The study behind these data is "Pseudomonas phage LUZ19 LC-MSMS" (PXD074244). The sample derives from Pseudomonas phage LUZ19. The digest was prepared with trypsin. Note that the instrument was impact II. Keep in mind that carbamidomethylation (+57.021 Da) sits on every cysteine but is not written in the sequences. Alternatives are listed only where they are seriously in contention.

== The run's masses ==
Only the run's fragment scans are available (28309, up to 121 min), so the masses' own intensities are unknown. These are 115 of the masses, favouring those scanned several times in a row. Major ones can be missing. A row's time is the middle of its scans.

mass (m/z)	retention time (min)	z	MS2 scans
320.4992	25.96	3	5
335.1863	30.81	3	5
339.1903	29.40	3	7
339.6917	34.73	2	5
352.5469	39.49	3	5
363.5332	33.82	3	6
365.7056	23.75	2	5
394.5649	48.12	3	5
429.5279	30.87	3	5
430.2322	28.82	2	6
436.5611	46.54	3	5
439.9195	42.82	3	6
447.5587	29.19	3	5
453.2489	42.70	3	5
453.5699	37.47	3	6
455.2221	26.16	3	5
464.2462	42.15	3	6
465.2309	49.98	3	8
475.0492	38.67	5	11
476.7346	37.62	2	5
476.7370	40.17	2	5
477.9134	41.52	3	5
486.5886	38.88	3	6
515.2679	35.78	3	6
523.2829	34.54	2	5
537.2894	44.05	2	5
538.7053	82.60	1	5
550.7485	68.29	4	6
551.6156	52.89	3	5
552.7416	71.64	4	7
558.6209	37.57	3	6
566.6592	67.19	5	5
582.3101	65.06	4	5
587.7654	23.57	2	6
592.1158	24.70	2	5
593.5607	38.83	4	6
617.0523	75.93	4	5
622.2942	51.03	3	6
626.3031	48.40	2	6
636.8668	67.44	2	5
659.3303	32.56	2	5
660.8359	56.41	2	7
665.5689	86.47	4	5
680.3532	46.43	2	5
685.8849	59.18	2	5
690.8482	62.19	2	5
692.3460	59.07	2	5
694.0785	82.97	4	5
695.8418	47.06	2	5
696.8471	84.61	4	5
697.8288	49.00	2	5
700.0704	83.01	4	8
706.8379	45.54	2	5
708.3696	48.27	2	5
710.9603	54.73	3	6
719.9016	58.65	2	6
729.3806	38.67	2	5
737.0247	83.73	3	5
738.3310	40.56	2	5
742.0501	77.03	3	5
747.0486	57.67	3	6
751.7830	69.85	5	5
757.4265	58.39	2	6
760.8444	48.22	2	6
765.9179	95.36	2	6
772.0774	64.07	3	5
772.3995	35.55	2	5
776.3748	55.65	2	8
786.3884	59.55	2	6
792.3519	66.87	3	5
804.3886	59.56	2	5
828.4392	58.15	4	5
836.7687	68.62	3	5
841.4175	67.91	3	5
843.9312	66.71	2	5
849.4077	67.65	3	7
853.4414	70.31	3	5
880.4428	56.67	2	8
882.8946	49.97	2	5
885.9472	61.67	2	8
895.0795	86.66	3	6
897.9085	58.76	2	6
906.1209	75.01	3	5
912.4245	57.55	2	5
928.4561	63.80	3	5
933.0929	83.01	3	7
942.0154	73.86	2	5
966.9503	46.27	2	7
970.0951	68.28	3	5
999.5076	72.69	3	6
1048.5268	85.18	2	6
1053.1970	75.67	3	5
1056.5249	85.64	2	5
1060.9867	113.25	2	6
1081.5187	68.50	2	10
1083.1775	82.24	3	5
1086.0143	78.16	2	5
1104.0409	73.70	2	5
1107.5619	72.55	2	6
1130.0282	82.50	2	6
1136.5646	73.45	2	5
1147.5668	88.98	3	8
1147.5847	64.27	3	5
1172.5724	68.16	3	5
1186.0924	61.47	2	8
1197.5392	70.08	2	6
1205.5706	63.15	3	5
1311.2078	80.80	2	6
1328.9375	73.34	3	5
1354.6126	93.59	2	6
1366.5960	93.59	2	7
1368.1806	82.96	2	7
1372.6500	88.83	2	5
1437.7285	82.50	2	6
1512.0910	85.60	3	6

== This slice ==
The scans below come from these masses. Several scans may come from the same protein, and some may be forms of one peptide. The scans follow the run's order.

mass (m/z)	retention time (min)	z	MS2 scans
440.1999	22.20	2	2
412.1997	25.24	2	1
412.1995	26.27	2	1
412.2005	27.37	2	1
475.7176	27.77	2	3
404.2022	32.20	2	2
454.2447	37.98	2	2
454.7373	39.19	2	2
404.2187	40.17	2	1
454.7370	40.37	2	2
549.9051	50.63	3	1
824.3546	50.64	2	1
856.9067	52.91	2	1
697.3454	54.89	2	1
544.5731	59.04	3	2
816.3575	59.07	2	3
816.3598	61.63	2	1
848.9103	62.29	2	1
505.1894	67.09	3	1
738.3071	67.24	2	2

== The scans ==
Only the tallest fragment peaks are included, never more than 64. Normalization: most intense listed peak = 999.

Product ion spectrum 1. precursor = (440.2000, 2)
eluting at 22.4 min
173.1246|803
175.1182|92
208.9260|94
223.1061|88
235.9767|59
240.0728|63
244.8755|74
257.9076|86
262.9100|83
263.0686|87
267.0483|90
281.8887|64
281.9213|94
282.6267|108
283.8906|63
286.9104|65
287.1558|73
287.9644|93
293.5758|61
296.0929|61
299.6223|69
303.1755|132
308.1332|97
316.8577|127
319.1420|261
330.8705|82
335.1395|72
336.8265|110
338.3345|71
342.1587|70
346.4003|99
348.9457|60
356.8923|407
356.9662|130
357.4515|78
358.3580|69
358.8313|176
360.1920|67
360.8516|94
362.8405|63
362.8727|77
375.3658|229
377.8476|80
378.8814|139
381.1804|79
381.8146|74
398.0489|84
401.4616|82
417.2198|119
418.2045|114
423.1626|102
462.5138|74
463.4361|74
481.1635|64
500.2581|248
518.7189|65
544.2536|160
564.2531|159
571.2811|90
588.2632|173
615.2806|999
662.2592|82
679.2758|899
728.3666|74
Top hit: SLDM(+15.99)NQR (99%)
Source protein: Internal virion protein (gp36, A9J7C3)
Peak identities:
173.1246  a2
175.1182  y1
282.6267  y4^2+
303.1755  y2
417.2198  y3
500.2581  y4-64
564.2531  y4
615.2806  y5-64
662.2592  y5-17
679.2758  y5
728.3666  y6-64

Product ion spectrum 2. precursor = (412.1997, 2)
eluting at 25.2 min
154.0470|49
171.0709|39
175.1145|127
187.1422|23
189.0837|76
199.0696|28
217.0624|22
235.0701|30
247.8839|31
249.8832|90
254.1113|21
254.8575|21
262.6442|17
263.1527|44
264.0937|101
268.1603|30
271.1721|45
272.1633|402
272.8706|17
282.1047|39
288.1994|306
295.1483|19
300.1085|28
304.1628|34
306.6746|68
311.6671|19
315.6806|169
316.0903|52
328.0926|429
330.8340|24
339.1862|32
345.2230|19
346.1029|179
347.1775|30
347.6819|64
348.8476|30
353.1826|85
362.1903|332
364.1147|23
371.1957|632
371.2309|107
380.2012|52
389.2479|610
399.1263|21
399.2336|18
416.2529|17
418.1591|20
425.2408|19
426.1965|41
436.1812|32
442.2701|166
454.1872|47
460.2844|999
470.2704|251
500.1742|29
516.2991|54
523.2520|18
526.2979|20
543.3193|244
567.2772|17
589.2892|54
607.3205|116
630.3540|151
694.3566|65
Top hit: ESM(+15.99)ATLR (85%)
Source protein: Internal virion protein (gp36, A9J7C3)
Peak identities:
175.1145  y1
189.0837  a2
199.0696  b2-18
271.1721  y2-17
272.1633  y5-64^2+
288.1994  y2
304.1628  y5^2+
315.6806  y6-64^2+
346.1029  b3-18
347.6819  y6^2+
364.1147  b3
380.2012  prec-64^2+
389.2479  y3
442.2701  y4-18
460.2844  y4
543.3193  y5-64
607.3205  y5
630.3540  y6-64
694.3566  y6

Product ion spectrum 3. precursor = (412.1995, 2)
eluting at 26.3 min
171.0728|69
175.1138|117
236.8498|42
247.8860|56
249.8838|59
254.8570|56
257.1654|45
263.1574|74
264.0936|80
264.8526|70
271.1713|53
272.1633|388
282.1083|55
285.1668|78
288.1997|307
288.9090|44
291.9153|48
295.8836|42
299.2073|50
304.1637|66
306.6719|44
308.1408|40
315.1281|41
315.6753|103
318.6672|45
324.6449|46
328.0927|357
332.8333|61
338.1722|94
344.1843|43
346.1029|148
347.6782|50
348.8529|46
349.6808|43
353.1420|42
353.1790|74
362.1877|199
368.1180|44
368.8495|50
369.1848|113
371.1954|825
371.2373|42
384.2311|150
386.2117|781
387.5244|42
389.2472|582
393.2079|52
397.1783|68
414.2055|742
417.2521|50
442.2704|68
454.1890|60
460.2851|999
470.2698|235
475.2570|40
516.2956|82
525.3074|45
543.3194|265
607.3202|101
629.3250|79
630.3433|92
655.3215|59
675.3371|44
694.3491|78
The same precursor as scan 2. The peaks in common include scan 2's y2, y3, y4, y5, y5^2+, y6 and y6^2+.
Top hit: ESM(+15.99)ATLR (85%)
Source protein: Internal virion protein (gp36, A9J7C3)
Peak identities:
271.1713  y2-17
272.1633  y5-64^2+
288.1997  y2
304.1637  y5^2+
346.1029  b3-18
347.6782  y6^2+
371.2373  y3-18
389.2472  y3
442.2704  y4-18
460.2851  y4
543.3194  y5-64
607.3202  y5
694.3491  y6

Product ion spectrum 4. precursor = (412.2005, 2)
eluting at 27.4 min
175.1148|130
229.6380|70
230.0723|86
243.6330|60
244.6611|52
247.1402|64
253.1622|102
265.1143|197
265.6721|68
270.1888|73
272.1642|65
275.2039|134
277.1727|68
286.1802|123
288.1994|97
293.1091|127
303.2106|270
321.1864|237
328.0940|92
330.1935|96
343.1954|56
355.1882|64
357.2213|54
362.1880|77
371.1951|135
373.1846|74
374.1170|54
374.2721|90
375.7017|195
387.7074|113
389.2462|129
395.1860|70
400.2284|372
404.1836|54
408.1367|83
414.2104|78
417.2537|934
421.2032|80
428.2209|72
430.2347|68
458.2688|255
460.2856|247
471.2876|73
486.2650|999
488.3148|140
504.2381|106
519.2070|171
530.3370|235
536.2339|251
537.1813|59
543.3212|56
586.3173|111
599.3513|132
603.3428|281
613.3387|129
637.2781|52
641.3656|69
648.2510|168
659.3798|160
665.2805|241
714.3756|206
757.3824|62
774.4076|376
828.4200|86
Same precursor as scan 2, but 2 min later. Shared peaks include scan 2's y2, y3 and y4.
Top hit: ESM(+15.99)ATLR (60%)
Source protein: Internal virion protein (gp36, A9J7C3), if the peptide is right
Peak identities:
288.1994  y2
389.2462  y3
460.2856  y4
543.3212  y5-64

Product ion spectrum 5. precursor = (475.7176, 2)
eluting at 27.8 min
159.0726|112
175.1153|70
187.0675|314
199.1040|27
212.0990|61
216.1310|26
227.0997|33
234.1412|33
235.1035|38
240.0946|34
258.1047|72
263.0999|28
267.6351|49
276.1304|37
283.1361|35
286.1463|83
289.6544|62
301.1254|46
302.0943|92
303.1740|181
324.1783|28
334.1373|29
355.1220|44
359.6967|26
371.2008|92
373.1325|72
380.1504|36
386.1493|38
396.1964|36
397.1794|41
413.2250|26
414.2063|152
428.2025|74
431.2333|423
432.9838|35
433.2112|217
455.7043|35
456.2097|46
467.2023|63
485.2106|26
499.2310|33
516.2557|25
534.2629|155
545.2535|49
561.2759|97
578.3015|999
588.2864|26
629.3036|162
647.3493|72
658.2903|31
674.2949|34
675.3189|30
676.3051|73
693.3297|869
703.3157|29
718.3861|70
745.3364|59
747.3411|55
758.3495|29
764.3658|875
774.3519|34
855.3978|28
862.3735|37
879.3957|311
Top hit: ADADFQQR (99%)
Source protein: Internal virion protein (gp36, A9J7C3)
Peak identities:
159.0726  a2
175.1153  y1
187.0675  b2
240.0946  b3-18
258.1047  b3
263.0999  int DF
276.1304  int FQ
286.1463  y2-17
289.6544  y4^2+
302.0943  int DAD
303.1740  y2
334.1373  int ADF
355.1220  b4-18
373.1325  b4
413.2250  y3-18
414.2063  y3-17
431.2333  y3
467.2023  prec-17^2+
561.2759  y4-17
578.3015  y4
675.3189  y5-18
676.3051  y5-17
693.3297  y5
747.3411  y6-17
764.3658  y6
862.3735  y7-17
879.3957  y7

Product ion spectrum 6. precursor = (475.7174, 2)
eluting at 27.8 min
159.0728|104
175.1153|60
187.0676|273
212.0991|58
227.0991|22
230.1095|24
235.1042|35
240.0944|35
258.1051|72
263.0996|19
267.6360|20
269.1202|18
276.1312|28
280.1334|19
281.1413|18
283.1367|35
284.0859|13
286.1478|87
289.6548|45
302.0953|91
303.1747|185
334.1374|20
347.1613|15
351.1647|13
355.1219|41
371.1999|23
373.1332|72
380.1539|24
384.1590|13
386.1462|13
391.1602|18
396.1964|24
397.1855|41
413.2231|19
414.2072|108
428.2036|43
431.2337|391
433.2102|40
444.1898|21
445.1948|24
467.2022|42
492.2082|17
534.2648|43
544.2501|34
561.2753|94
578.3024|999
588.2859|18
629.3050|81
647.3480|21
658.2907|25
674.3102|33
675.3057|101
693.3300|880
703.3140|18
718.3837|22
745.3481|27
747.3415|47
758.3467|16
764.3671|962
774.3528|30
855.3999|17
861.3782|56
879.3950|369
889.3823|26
The same precursor as scan 5 and at about the same time. Shared peaks include scan 5's b4, y2, y3, y4, y4^2+, y5, y6 and y7.
Top hit: ADADFQQR (99%)
Source protein: Internal virion protein (gp36, A9J7C3)
Peak identities:
187.0676  b2
230.1095  a3
240.0944  b3-18
258.1051  b3
263.0996  int DF
276.1312  int FQ
281.1413  y4-17^2+
286.1478  y2-17
289.6548  y4^2+
302.0953  int DAD
303.1747  y2
334.1374  int ADF
355.1219  b4-18
373.1332  b4
391.1602  int DFQ
413.2231  y3-18
414.2072  y3-17
431.2337  y3
467.2022  prec-17^2+
561.2753  y4-17
578.3024  y4
693.3300  y5
747.3415  y6-17
764.3671  y6
861.3782  y7-18
879.3950  y7

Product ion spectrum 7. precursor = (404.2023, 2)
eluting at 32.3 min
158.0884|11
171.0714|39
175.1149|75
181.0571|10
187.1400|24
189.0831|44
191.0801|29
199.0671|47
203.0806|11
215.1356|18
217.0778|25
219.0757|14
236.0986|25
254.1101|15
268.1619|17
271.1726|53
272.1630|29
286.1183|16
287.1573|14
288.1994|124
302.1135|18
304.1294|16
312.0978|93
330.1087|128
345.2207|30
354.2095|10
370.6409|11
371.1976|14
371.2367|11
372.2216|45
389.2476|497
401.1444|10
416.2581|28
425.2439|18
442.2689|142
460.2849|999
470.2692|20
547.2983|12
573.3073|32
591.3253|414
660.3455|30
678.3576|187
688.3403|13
Compared with scan 3, this peptide measures about 15.99 Da lighter. Shared peaks include scan 3's y2, y3 and y4. Moved by the same mass: that scan's y5 to 591.3253, y6 to 678.3576.
Top hit: ESMATLR (95%)
Source protein: Internal virion protein (gp36, A9J7C3)
Peak identities:
158.0884  y1-17
175.1149  y1
189.0831  a2
199.0671  b2-18
215.1356  int TL
217.0778  b2
271.1726  y2-17
286.1183  int MAT-18
287.1573  y5-18^2+
288.1994  y2
304.1294  int MAT
330.1087  b3-18
371.2367  y3-18
372.2216  y3-17
389.2476  y3
401.1444  b4-18
442.2689  y4-18
460.2849  y4
573.3073  y5-18
591.3253  y5
660.3455  y6-18
678.3576  y6

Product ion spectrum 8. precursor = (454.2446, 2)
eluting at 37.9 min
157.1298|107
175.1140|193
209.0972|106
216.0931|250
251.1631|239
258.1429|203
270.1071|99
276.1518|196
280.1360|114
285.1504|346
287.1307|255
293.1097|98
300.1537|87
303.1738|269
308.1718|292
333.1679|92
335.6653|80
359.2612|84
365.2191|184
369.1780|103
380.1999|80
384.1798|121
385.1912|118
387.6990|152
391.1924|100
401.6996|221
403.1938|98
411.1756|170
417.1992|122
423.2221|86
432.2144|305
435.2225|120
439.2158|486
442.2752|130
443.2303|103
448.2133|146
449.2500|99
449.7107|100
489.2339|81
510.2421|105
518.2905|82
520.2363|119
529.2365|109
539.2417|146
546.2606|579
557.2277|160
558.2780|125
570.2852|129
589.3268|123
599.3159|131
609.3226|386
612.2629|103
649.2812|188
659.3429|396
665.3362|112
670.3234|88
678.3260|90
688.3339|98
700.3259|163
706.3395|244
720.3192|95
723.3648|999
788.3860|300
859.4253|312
Top hit: ALNGLYEK (75%)
Source protein: Internal virion protein (gp36, A9J7C3), if the peptide is right
Peak identities:
258.1429  y2-18
276.1518  y2
439.2158  y3
609.3226  y5
706.3395  y6-17
723.3648  y6

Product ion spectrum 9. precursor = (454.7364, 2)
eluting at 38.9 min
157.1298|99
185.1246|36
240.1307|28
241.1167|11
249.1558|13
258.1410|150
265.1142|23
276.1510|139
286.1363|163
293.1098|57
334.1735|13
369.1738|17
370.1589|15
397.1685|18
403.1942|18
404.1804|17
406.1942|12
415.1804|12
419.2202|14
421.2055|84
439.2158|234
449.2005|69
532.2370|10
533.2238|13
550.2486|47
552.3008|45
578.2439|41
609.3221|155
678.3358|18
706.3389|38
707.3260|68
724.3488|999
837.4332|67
Top hit: ALN(+0.98)GLYEK (99%)
Source protein: Internal virion protein (gp36, A9J7C3)
Peak identities:
258.1410  y2-18
276.1510  y2
286.1363  int LN(+0.98)G
293.1098  int YE
334.1735  int GLY
406.1942  int LYE
419.2202  y7^2+
421.2055  y3-18
439.2158  y3
449.2005  int N(+0.98)GLY
552.3008  y4
609.3221  y5
706.3389  y6-18
707.3260  y6-17
724.3488  y6
837.4332  y7

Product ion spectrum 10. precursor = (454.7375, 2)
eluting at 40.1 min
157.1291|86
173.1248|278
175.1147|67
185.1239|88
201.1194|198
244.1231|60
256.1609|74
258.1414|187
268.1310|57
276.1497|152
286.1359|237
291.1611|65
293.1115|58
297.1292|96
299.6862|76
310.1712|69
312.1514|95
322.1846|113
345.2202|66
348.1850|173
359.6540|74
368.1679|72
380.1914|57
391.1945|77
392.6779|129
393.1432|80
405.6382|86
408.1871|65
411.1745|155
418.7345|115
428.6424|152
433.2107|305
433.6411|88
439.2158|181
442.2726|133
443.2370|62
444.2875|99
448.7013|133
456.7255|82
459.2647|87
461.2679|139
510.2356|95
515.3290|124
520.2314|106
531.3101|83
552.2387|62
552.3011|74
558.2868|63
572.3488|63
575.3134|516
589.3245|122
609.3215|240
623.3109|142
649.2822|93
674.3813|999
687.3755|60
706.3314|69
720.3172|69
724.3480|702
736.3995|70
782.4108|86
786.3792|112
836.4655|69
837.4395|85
Same precursor as scan 9. The peaks in common include scan 9's y3, y4, y5, y6 and y7.
Top hit: ALN(+0.98)GLYEK (99%)
Source protein: Internal virion protein (gp36, A9J7C3)
Peak identities:
258.1414  y2-18
439.2158  y3
552.3011  y4
609.3215  y5
706.3314  y6-18
724.3480  y6
837.4395  y7

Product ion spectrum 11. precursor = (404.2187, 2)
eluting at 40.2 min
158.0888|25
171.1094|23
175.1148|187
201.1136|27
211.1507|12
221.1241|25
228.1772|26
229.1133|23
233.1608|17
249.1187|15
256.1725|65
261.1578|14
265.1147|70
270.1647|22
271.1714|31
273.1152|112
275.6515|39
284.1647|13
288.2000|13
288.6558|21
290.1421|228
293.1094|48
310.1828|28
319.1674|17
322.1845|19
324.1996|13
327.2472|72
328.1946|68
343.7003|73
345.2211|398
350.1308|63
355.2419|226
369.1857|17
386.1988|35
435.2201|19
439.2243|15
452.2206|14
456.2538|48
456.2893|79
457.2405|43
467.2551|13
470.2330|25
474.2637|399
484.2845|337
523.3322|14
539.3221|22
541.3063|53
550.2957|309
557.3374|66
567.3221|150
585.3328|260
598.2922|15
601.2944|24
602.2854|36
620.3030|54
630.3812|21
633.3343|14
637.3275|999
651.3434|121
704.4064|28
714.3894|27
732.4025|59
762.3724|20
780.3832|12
Top hit: GIYEGLR (99%)
Source protein: Internal virion protein (gp36, A9J7C3)
Peak identities:
158.0888  y1-17
171.1094  b2
175.1148  y1
265.1147  int YE-28
271.1714  y2-17
288.2000  y2
293.1094  int YE
319.1674  y5^2+
328.1946  y3-17
345.2211  y3
350.1308  int YEG
456.2538  y4-18
457.2405  y4-17
474.2637  y4
620.3030  y5-17
637.3275  y5
732.4025  y6-18

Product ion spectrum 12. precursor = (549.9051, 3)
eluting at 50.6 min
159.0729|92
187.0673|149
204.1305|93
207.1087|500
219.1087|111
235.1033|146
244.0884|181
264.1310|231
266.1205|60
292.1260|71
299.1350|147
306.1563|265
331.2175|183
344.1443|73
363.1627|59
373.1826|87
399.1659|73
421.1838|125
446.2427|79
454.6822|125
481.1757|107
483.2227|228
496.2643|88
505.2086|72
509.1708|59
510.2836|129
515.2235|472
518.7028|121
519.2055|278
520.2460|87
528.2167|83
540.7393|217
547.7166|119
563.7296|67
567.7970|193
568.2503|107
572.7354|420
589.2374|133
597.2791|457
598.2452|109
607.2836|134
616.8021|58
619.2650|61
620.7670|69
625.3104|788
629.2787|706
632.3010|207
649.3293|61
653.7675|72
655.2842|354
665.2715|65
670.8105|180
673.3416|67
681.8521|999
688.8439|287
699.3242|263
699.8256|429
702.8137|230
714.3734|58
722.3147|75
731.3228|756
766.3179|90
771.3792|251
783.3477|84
Top hit: DAGFLDSM(+15.99)SFDDRR (99%)
Source protein: Internal virion protein (gp36, A9J7C3)
Peak identities:
244.0884  b3
331.2175  y2
446.2427  y3
483.2227  y8-64^2+
515.2235  y8^2+
540.7393  y9-64^2+
563.7296  y9-18^2+
572.7354  y9^2+
597.2791  y10-64^2+
619.2650  b6
620.7670  y10-17^2+
629.2787  y10^2+
670.8105  y11-64^2+
699.3242  y12-64^2+
699.8256  y12-64^2+ M+1
702.8137  y11^2+
722.3147  y12-18^2+
731.3228  y12^2+

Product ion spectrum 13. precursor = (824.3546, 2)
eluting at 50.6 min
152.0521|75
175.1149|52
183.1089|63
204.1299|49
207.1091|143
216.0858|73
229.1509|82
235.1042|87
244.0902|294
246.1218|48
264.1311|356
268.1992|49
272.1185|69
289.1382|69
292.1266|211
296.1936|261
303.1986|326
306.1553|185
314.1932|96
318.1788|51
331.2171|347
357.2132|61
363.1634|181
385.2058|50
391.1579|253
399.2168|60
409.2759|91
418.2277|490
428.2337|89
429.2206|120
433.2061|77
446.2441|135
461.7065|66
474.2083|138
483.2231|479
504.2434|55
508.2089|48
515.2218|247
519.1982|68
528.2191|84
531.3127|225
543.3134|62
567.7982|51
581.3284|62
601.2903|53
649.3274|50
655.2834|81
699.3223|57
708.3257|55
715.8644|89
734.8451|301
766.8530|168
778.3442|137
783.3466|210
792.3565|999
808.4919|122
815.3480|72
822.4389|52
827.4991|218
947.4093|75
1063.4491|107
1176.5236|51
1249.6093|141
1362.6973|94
Same neutral mass as scan 12, in a different charge state and at about the same time. Shared peaks include scan 12's b3, y2, y3 and y8^2+.
Top hit: DAGFLDSM(+15.99)SFDDRR (99%)
Source protein: Internal virion protein (gp36, A9J7C3)
Peak identities:
175.1149  y1
244.0902  b3
314.1932  y2-17
318.1788  int GFL
331.2171  y2
363.1634  a4
391.1579  b4
428.2337  y3-18
429.2206  y3-17
433.2061  int GFLD
446.2441  y3
483.2231  y8-64^2+
504.2434  b5
515.2218  y8^2+
778.3442  y6-17
792.3565  prec-64^2+
815.3480  prec-18^2+

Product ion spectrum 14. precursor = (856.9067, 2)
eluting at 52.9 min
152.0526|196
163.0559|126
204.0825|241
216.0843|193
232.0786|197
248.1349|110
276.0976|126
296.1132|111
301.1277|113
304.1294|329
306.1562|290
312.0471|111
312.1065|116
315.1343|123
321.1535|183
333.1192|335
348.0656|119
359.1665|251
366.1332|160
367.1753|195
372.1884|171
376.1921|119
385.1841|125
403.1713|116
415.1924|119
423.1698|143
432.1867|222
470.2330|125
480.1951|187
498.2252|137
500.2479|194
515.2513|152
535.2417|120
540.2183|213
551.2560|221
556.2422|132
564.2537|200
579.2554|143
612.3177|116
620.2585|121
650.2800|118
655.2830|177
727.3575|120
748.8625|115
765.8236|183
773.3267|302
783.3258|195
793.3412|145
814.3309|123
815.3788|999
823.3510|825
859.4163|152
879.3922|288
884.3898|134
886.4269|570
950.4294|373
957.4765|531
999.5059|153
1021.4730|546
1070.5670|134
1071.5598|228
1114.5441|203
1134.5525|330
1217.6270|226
Top hit: VGM(+15.99)QFLAASLDM(+15.99)NQR (99%)
Source protein: Internal virion protein (gp36, A9J7C3)
Peak identities:
304.1294  b3
432.1867  b4
564.2537  y4
579.2554  b5
879.3922  y7
886.4269  y8-64
950.4294  y8
1021.4730  y9
1134.5525  y10
1217.6270  y11-64

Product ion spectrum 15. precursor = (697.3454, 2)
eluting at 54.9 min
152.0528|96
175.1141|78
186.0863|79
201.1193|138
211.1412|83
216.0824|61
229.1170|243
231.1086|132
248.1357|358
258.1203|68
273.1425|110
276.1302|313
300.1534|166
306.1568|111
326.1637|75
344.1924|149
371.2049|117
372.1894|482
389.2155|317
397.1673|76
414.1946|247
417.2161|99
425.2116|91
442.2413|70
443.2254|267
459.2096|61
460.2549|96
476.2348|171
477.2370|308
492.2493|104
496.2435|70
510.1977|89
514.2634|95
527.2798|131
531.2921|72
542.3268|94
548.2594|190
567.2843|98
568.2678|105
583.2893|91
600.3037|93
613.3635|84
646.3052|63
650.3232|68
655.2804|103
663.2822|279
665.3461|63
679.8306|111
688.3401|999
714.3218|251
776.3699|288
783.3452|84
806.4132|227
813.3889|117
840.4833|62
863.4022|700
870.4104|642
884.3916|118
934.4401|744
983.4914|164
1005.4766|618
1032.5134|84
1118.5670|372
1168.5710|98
Top hit: QFLAASLDMNQR (99%)
Source protein: Internal virion protein (gp36, A9J7C3)
Peak identities:
229.1170  int LD
248.1357  a2
258.1203  b2-18
276.1302  b2
371.2049  b3-18
372.1894  b3-17
389.2155  b3
417.2161  y3
442.2413  b4-18
443.2254  b4-17
459.2096  y8-17^2+
460.2549  b4
514.2634  b5-17
531.2921  b5
548.2594  y4
663.2822  y5
688.3401  prec-18^2+
776.3699  y6
863.4022  y7
934.4401  y8
1005.4766  y9
1118.5670  y10

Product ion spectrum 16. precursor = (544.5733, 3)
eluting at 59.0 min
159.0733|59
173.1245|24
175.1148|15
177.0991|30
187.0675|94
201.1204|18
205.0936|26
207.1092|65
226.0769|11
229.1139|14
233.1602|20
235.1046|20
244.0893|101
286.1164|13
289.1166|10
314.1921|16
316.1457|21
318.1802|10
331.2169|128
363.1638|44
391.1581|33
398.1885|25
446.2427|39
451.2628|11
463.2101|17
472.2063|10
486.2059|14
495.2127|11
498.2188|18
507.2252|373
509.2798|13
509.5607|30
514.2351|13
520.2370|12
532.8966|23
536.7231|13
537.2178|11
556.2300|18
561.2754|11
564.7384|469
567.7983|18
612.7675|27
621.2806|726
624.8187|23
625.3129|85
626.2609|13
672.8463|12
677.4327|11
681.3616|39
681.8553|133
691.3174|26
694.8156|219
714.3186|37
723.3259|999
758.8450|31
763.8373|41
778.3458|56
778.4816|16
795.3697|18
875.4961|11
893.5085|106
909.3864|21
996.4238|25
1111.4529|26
Against scan 12, the neutral mass is about 16.00 Da lighter. Shared peaks include scan 12's b3, y2 and y3. Moved by the same mass, divided by the ion's charge: scan 12's y8^2+ to 507.2252, y9^2+ to 564.7384, y10^2+ to 621.2806, y11^2+ to 694.8156, y12^2+ to 723.3259.
Top hit: DAGFLDSMSFDDRR (99%)
Source protein: Internal virion protein (gp36, A9J7C3)
Peak identities:
159.0733  a2
235.1046  int SF
244.0893  b3
314.1921  y2-17
318.1802  int GFL
331.2169  y2
363.1638  a4
391.1581  b4
398.1885  y6^2+
446.2427  y3
498.2188  y8-18^2+
507.2252  y8^2+
556.2300  y9-17^2+
561.2754  y4
564.7384  y9^2+
612.7675  y10-17^2+
621.2806  y10^2+
691.3174  y5-17
694.8156  y11^2+
714.3186  y12-18^2+
723.3259  y12^2+
758.8450  y13^2+
778.3458  y6-17
795.3697  y6
909.3864  y7-17
996.4238  y8-17
1111.4529  y9-17

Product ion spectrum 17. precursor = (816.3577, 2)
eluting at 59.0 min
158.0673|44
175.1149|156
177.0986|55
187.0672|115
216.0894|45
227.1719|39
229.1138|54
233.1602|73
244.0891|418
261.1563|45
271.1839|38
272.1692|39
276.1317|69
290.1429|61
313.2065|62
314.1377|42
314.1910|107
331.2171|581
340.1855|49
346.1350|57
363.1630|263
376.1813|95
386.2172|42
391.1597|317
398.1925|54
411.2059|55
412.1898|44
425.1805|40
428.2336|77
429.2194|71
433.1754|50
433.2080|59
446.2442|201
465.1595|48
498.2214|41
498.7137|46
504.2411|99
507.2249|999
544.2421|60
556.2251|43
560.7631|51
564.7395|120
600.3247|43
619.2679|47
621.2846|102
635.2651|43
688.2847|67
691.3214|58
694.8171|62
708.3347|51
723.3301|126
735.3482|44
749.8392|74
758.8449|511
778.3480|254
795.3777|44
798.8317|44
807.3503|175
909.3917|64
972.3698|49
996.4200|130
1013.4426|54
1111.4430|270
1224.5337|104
Same neutral mass as scan 16, in a different charge state and at about the same time. Shared peaks include that scan's y3, y6, y8^2+, y9^2+, y10^2+, y11^2+, y12^2+ and y13^2+.
Top hit: DAGFLDSMSFDDRR (99%)
Source protein: Internal virion protein (gp36, A9J7C3)
Peak identities:
244.0891  b3
261.1563  int FL
276.1317  int AGF
313.2065  y2-18
314.1910  y2-17
331.2171  y2
363.1630  a4
391.1597  b4
428.2336  y3-18
429.2194  y3-17
433.2080  int GFLD
446.2442  y3
465.1595  int SFDD
498.2214  y8-18^2+
498.7137  y8-17^2+
504.2411  b5
507.2249  y8^2+
544.2421  y4-17
556.2251  y9-17^2+
564.7395  y9^2+
619.2679  b6
621.2846  y10^2+
688.2847  b7-18
691.3214  y5-17
694.8171  y11^2+
708.3347  y5
723.3301  y12^2+
749.8392  y13-18^2+
758.8449  y13^2+
778.3480  y6-17
795.3777  y6
807.3503  prec-18^2+
909.3917  y7-17
996.4200  y8-17
1013.4426  y8
1111.4430  y9-17
1224.5337  y10-17

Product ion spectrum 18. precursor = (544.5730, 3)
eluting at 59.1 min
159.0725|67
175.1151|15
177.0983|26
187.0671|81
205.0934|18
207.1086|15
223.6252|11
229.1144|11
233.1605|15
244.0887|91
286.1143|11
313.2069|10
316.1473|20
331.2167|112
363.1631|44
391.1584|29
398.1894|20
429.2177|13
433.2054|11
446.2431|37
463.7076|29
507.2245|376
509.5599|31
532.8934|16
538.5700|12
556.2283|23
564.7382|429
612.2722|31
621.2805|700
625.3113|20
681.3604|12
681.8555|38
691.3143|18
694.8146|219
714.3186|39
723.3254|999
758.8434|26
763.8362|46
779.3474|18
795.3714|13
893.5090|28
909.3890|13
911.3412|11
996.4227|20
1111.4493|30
Same precursor as scan 16 and at about the same time. The peaks in common include scan 16's y6, y6^2+, y8^2+, y9^2+, y10^2+, y11^2+, y12^2+ and y13^2+.
Top hit: DAGFLDSMSFDDRR (99%)
Source protein: Internal virion protein (gp36, A9J7C3)
Peak identities:
223.6252  y3^2+
244.0887  b3
313.2069  y2-18
316.1473  int LDS
331.2167  y2
363.1631  a4
391.1584  b4
398.1894  y6^2+
429.2177  y3-17
433.2054  int GFLD
446.2431  y3
463.7076  y7^2+
507.2245  y8^2+
538.5700  prec-18^3+
556.2283  y9-17^2+
564.7382  y9^2+
612.2722  y10-18^2+
621.2805  y10^2+
691.3143  y5-17
694.8146  y11^2+
714.3186  y12-18^2+
723.3254  y12^2+
758.8434  y13^2+
795.3714  y6
909.3890  y7-17
996.4227  y8-17
1111.4493  y9-17

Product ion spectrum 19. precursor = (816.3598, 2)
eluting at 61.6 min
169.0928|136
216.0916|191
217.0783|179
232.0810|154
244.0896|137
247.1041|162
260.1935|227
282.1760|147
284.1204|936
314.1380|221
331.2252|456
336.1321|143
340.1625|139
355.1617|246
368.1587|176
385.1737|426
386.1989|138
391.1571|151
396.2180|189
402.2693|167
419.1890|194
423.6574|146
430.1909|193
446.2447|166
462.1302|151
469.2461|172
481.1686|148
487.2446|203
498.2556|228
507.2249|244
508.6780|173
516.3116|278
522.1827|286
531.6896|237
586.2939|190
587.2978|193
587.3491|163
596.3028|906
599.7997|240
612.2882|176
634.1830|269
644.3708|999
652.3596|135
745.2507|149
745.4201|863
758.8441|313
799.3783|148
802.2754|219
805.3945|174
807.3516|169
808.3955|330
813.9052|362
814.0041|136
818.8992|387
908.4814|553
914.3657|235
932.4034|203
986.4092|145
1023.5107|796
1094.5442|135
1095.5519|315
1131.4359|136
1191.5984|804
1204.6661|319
Same precursor as scan 17, but 3 min later. Shared peaks include scan 17's b3, b4, y2, y3, y8^2+ and y13^2+.
Top hit: DAGFLDSMSFDDRR (90%)
Source protein: Internal virion protein (gp36, A9J7C3)
Peak identities:
244.0896  b3
331.2252  y2
391.1571  b4
446.2447  y3
507.2249  y8^2+
612.2882  y10-18^2+
758.8441  y13^2+
807.3516  prec-18^2+

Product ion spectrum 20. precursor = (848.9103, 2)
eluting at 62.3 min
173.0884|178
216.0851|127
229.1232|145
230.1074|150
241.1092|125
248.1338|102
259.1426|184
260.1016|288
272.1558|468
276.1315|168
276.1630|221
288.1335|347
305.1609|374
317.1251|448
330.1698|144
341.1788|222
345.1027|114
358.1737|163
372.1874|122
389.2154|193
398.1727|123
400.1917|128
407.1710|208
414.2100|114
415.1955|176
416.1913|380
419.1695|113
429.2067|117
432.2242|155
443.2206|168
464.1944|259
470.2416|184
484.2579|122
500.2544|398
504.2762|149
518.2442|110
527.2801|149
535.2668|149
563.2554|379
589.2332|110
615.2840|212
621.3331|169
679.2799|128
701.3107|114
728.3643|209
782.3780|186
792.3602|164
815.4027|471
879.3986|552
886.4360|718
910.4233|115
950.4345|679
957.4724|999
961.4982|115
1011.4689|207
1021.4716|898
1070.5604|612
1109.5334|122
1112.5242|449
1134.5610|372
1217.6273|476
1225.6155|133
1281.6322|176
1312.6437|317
Relative to scan 14, the neutral mass is about 15.99 Da lighter. The peaks in common include scan 14's y7, y8, y9 and y10. Shifted by that mass: scan 14's b3 to 288.1335, b4 to 416.1913, b5 to 563.2554.
Top hit: VGMQFLAASLDM(+15.99)NQR (99%)
Source protein: Internal virion protein (gp36, A9J7C3)
Peak identities:
288.1335  b3
317.1251  int GMQ
389.2154  int QFL
400.1917  y3-17
407.1710  int MQF
416.1913  b4
464.1944  int GMQF
500.2544  y4-64
535.2668  a5
563.2554  b5
615.2840  y5-64
679.2799  y5
728.3643  y6-64
792.3602  y6
815.4027  y7-64
879.3986  y7
886.4360  y8-64
950.4345  y8
957.4724  y9-64
1021.4716  y9
1070.5604  y10-64
1134.5610  y10
1217.6273  y11-64
1281.6322  y11

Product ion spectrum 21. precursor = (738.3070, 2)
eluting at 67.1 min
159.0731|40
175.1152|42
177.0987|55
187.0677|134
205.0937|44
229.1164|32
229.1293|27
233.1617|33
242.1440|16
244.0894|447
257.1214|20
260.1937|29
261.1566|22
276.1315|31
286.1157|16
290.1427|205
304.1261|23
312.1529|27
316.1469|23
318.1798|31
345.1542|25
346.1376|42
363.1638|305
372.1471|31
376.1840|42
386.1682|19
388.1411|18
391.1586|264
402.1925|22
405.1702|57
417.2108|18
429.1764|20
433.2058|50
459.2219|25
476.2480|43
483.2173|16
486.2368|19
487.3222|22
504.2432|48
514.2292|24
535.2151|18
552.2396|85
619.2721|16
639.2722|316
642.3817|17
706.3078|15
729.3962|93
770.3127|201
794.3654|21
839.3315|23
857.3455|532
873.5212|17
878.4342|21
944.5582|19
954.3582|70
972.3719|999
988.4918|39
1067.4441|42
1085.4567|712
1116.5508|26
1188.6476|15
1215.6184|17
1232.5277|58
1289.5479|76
Compared with scan 18, this peptide measures about 156.10 Da lighter. The peaks in common include scan 18's b3 and b4. Shifted by that mass, divided by the ion's charge: scan 18's y3 to 290.1427 (y2 here), y6 to 639.2722 (y5 here), y8^2+ to 429.1764 (y7^2+ here).
Top hit: DAGFLDSMSFDDR (99%)
Source protein: Internal virion protein (gp36, A9J7C3)
Peak identities:
187.0677  b2
229.1164  int LD
244.0894  b3
276.1315  int AGF
290.1427  y2
318.1798  int GFL
363.1638  a4
376.1840  int FLD
388.1411  y3-17
391.1586  b4
405.1702  y3
429.1764  y7^2+
433.2058  int GFLD
476.2480  a5
486.2368  b5-18
504.2432  b5
535.2151  y4-17
552.2396  y4
619.2721  b6
639.2722  y5
706.3078  b7
770.3127  y6
839.3315  y7-18
857.3455  y7
954.3582  y8-18
972.3719  y8
1067.4441  y9-18
1085.4567  y9
1232.5277  y10
1289.5479  y11

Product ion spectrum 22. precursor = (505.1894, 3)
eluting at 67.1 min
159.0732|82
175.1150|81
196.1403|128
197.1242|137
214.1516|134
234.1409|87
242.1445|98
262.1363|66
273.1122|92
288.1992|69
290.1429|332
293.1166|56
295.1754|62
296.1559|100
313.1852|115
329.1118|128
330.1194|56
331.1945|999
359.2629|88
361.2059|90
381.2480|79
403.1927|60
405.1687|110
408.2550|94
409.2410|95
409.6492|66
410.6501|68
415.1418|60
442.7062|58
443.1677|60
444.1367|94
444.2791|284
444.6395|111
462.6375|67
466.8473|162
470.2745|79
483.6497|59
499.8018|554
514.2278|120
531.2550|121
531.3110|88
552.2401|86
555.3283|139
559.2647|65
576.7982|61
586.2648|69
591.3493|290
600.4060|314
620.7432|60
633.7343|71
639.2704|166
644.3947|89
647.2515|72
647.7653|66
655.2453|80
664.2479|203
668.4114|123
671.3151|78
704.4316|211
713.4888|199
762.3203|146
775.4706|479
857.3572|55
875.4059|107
Top hit: DAGFLDSMSFDDR, carrying a potassium ion in place of a proton (+37.956 Da) at an undetermined site (40%)
Source protein: Internal virion protein (gp36, A9J7C3), if the peptide is right
Peak identities:
159.0732  a2
175.1150  y1
273.1122  y2-17
290.1429  y2
405.1687  y3
443.1677  y11^3+
466.8473  y12^3+
552.2401  y4
639.2704  y5
655.2453  y11-18^2+
664.2479  y11^2+

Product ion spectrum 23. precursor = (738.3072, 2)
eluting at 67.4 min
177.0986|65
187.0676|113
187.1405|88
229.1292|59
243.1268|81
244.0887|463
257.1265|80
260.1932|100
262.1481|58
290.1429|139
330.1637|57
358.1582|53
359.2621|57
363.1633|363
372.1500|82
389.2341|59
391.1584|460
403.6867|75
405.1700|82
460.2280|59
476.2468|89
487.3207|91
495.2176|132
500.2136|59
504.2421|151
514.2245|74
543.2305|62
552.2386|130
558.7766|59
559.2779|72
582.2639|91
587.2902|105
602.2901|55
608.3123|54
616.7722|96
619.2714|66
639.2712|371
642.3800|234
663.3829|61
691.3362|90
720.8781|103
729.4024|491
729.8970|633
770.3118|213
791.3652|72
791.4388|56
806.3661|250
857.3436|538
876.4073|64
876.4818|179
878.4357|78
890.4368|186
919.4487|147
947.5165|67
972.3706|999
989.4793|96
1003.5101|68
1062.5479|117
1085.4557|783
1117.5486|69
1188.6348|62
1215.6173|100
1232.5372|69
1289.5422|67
The same precursor as scan 21 and at about the same time. The peaks in common include that scan's y4, y5, y6, y7, y8, y9, y10 and y11.
Top hit: DAGFLDSMSFDDR (99%)
Source protein: Internal virion protein (gp36, A9J7C3)
Peak identities:
187.0676  b2
244.0887  b3
290.1429  y2
363.1633  a4
391.1584  b4
405.1700  y3
476.2468  a5
504.2421  b5
543.2305  y9^2+
552.2386  y4
616.7722  y10^2+
619.2714  b6
639.2712  y5
770.3118  y6
857.3436  y7
972.3706  y8
1085.4557  y9
1232.5372  y10
1289.5422  y11

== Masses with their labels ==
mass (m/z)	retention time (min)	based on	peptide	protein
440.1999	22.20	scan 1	SLDM(+15.99)NQR	gp36
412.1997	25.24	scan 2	ESM(+15.99)ATLR	gp36
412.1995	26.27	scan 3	ESM(+15.99)ATLR	gp36
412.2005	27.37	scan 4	ESM(+15.99)ATLR (uncertain)	gp36, if the peptide is right
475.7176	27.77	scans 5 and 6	ADADFQQR	gp36
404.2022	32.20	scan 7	ESMATLR	gp36
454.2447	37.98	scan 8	ALNGLYEK (uncertain)	gp36, if the peptide is right
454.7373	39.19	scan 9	ALN(+0.98)GLYEK	gp36
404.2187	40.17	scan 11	GIYEGLR	gp36
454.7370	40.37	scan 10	ALN(+0.98)GLYEK	gp36
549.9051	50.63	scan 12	DAGFLDSM(+15.99)SFDDRR	gp36
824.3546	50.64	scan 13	DAGFLDSM(+15.99)SFDDRR	gp36
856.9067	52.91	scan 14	VGM(+15.99)QFLAASLDM(+15.99)NQR	gp36
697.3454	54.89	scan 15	QFLAASLDMNQR	gp36
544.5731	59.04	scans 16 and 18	DAGFLDSMSFDDRR	gp36
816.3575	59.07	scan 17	DAGFLDSMSFDDRR	gp36
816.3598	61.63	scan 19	DAGFLDSMSFDDRR	gp36
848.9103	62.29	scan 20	VGMQFLAASLDM(+15.99)NQR	gp36
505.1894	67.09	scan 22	DAGFLDSMSFDDR and a potassium ion in place of a proton (+37.956 Da), position not fixed by the fragments (only a guess)	gp36, if the peptide is right
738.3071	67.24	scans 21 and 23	DAGFLDSMSFDDR	gp36

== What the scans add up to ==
- Scans 1, 2, 3, 5, 6, 7, 9, 10, 11, 12, 13, 14, 15, 16, 17, 18, 19, 20, 21 and 23: 9 peptides of Internal virion protein (gp36, A9J7C3). These scans cover residues 240-283 and 292-306 of its 898 residues. Scans 4, 8 and 22 may belong here too.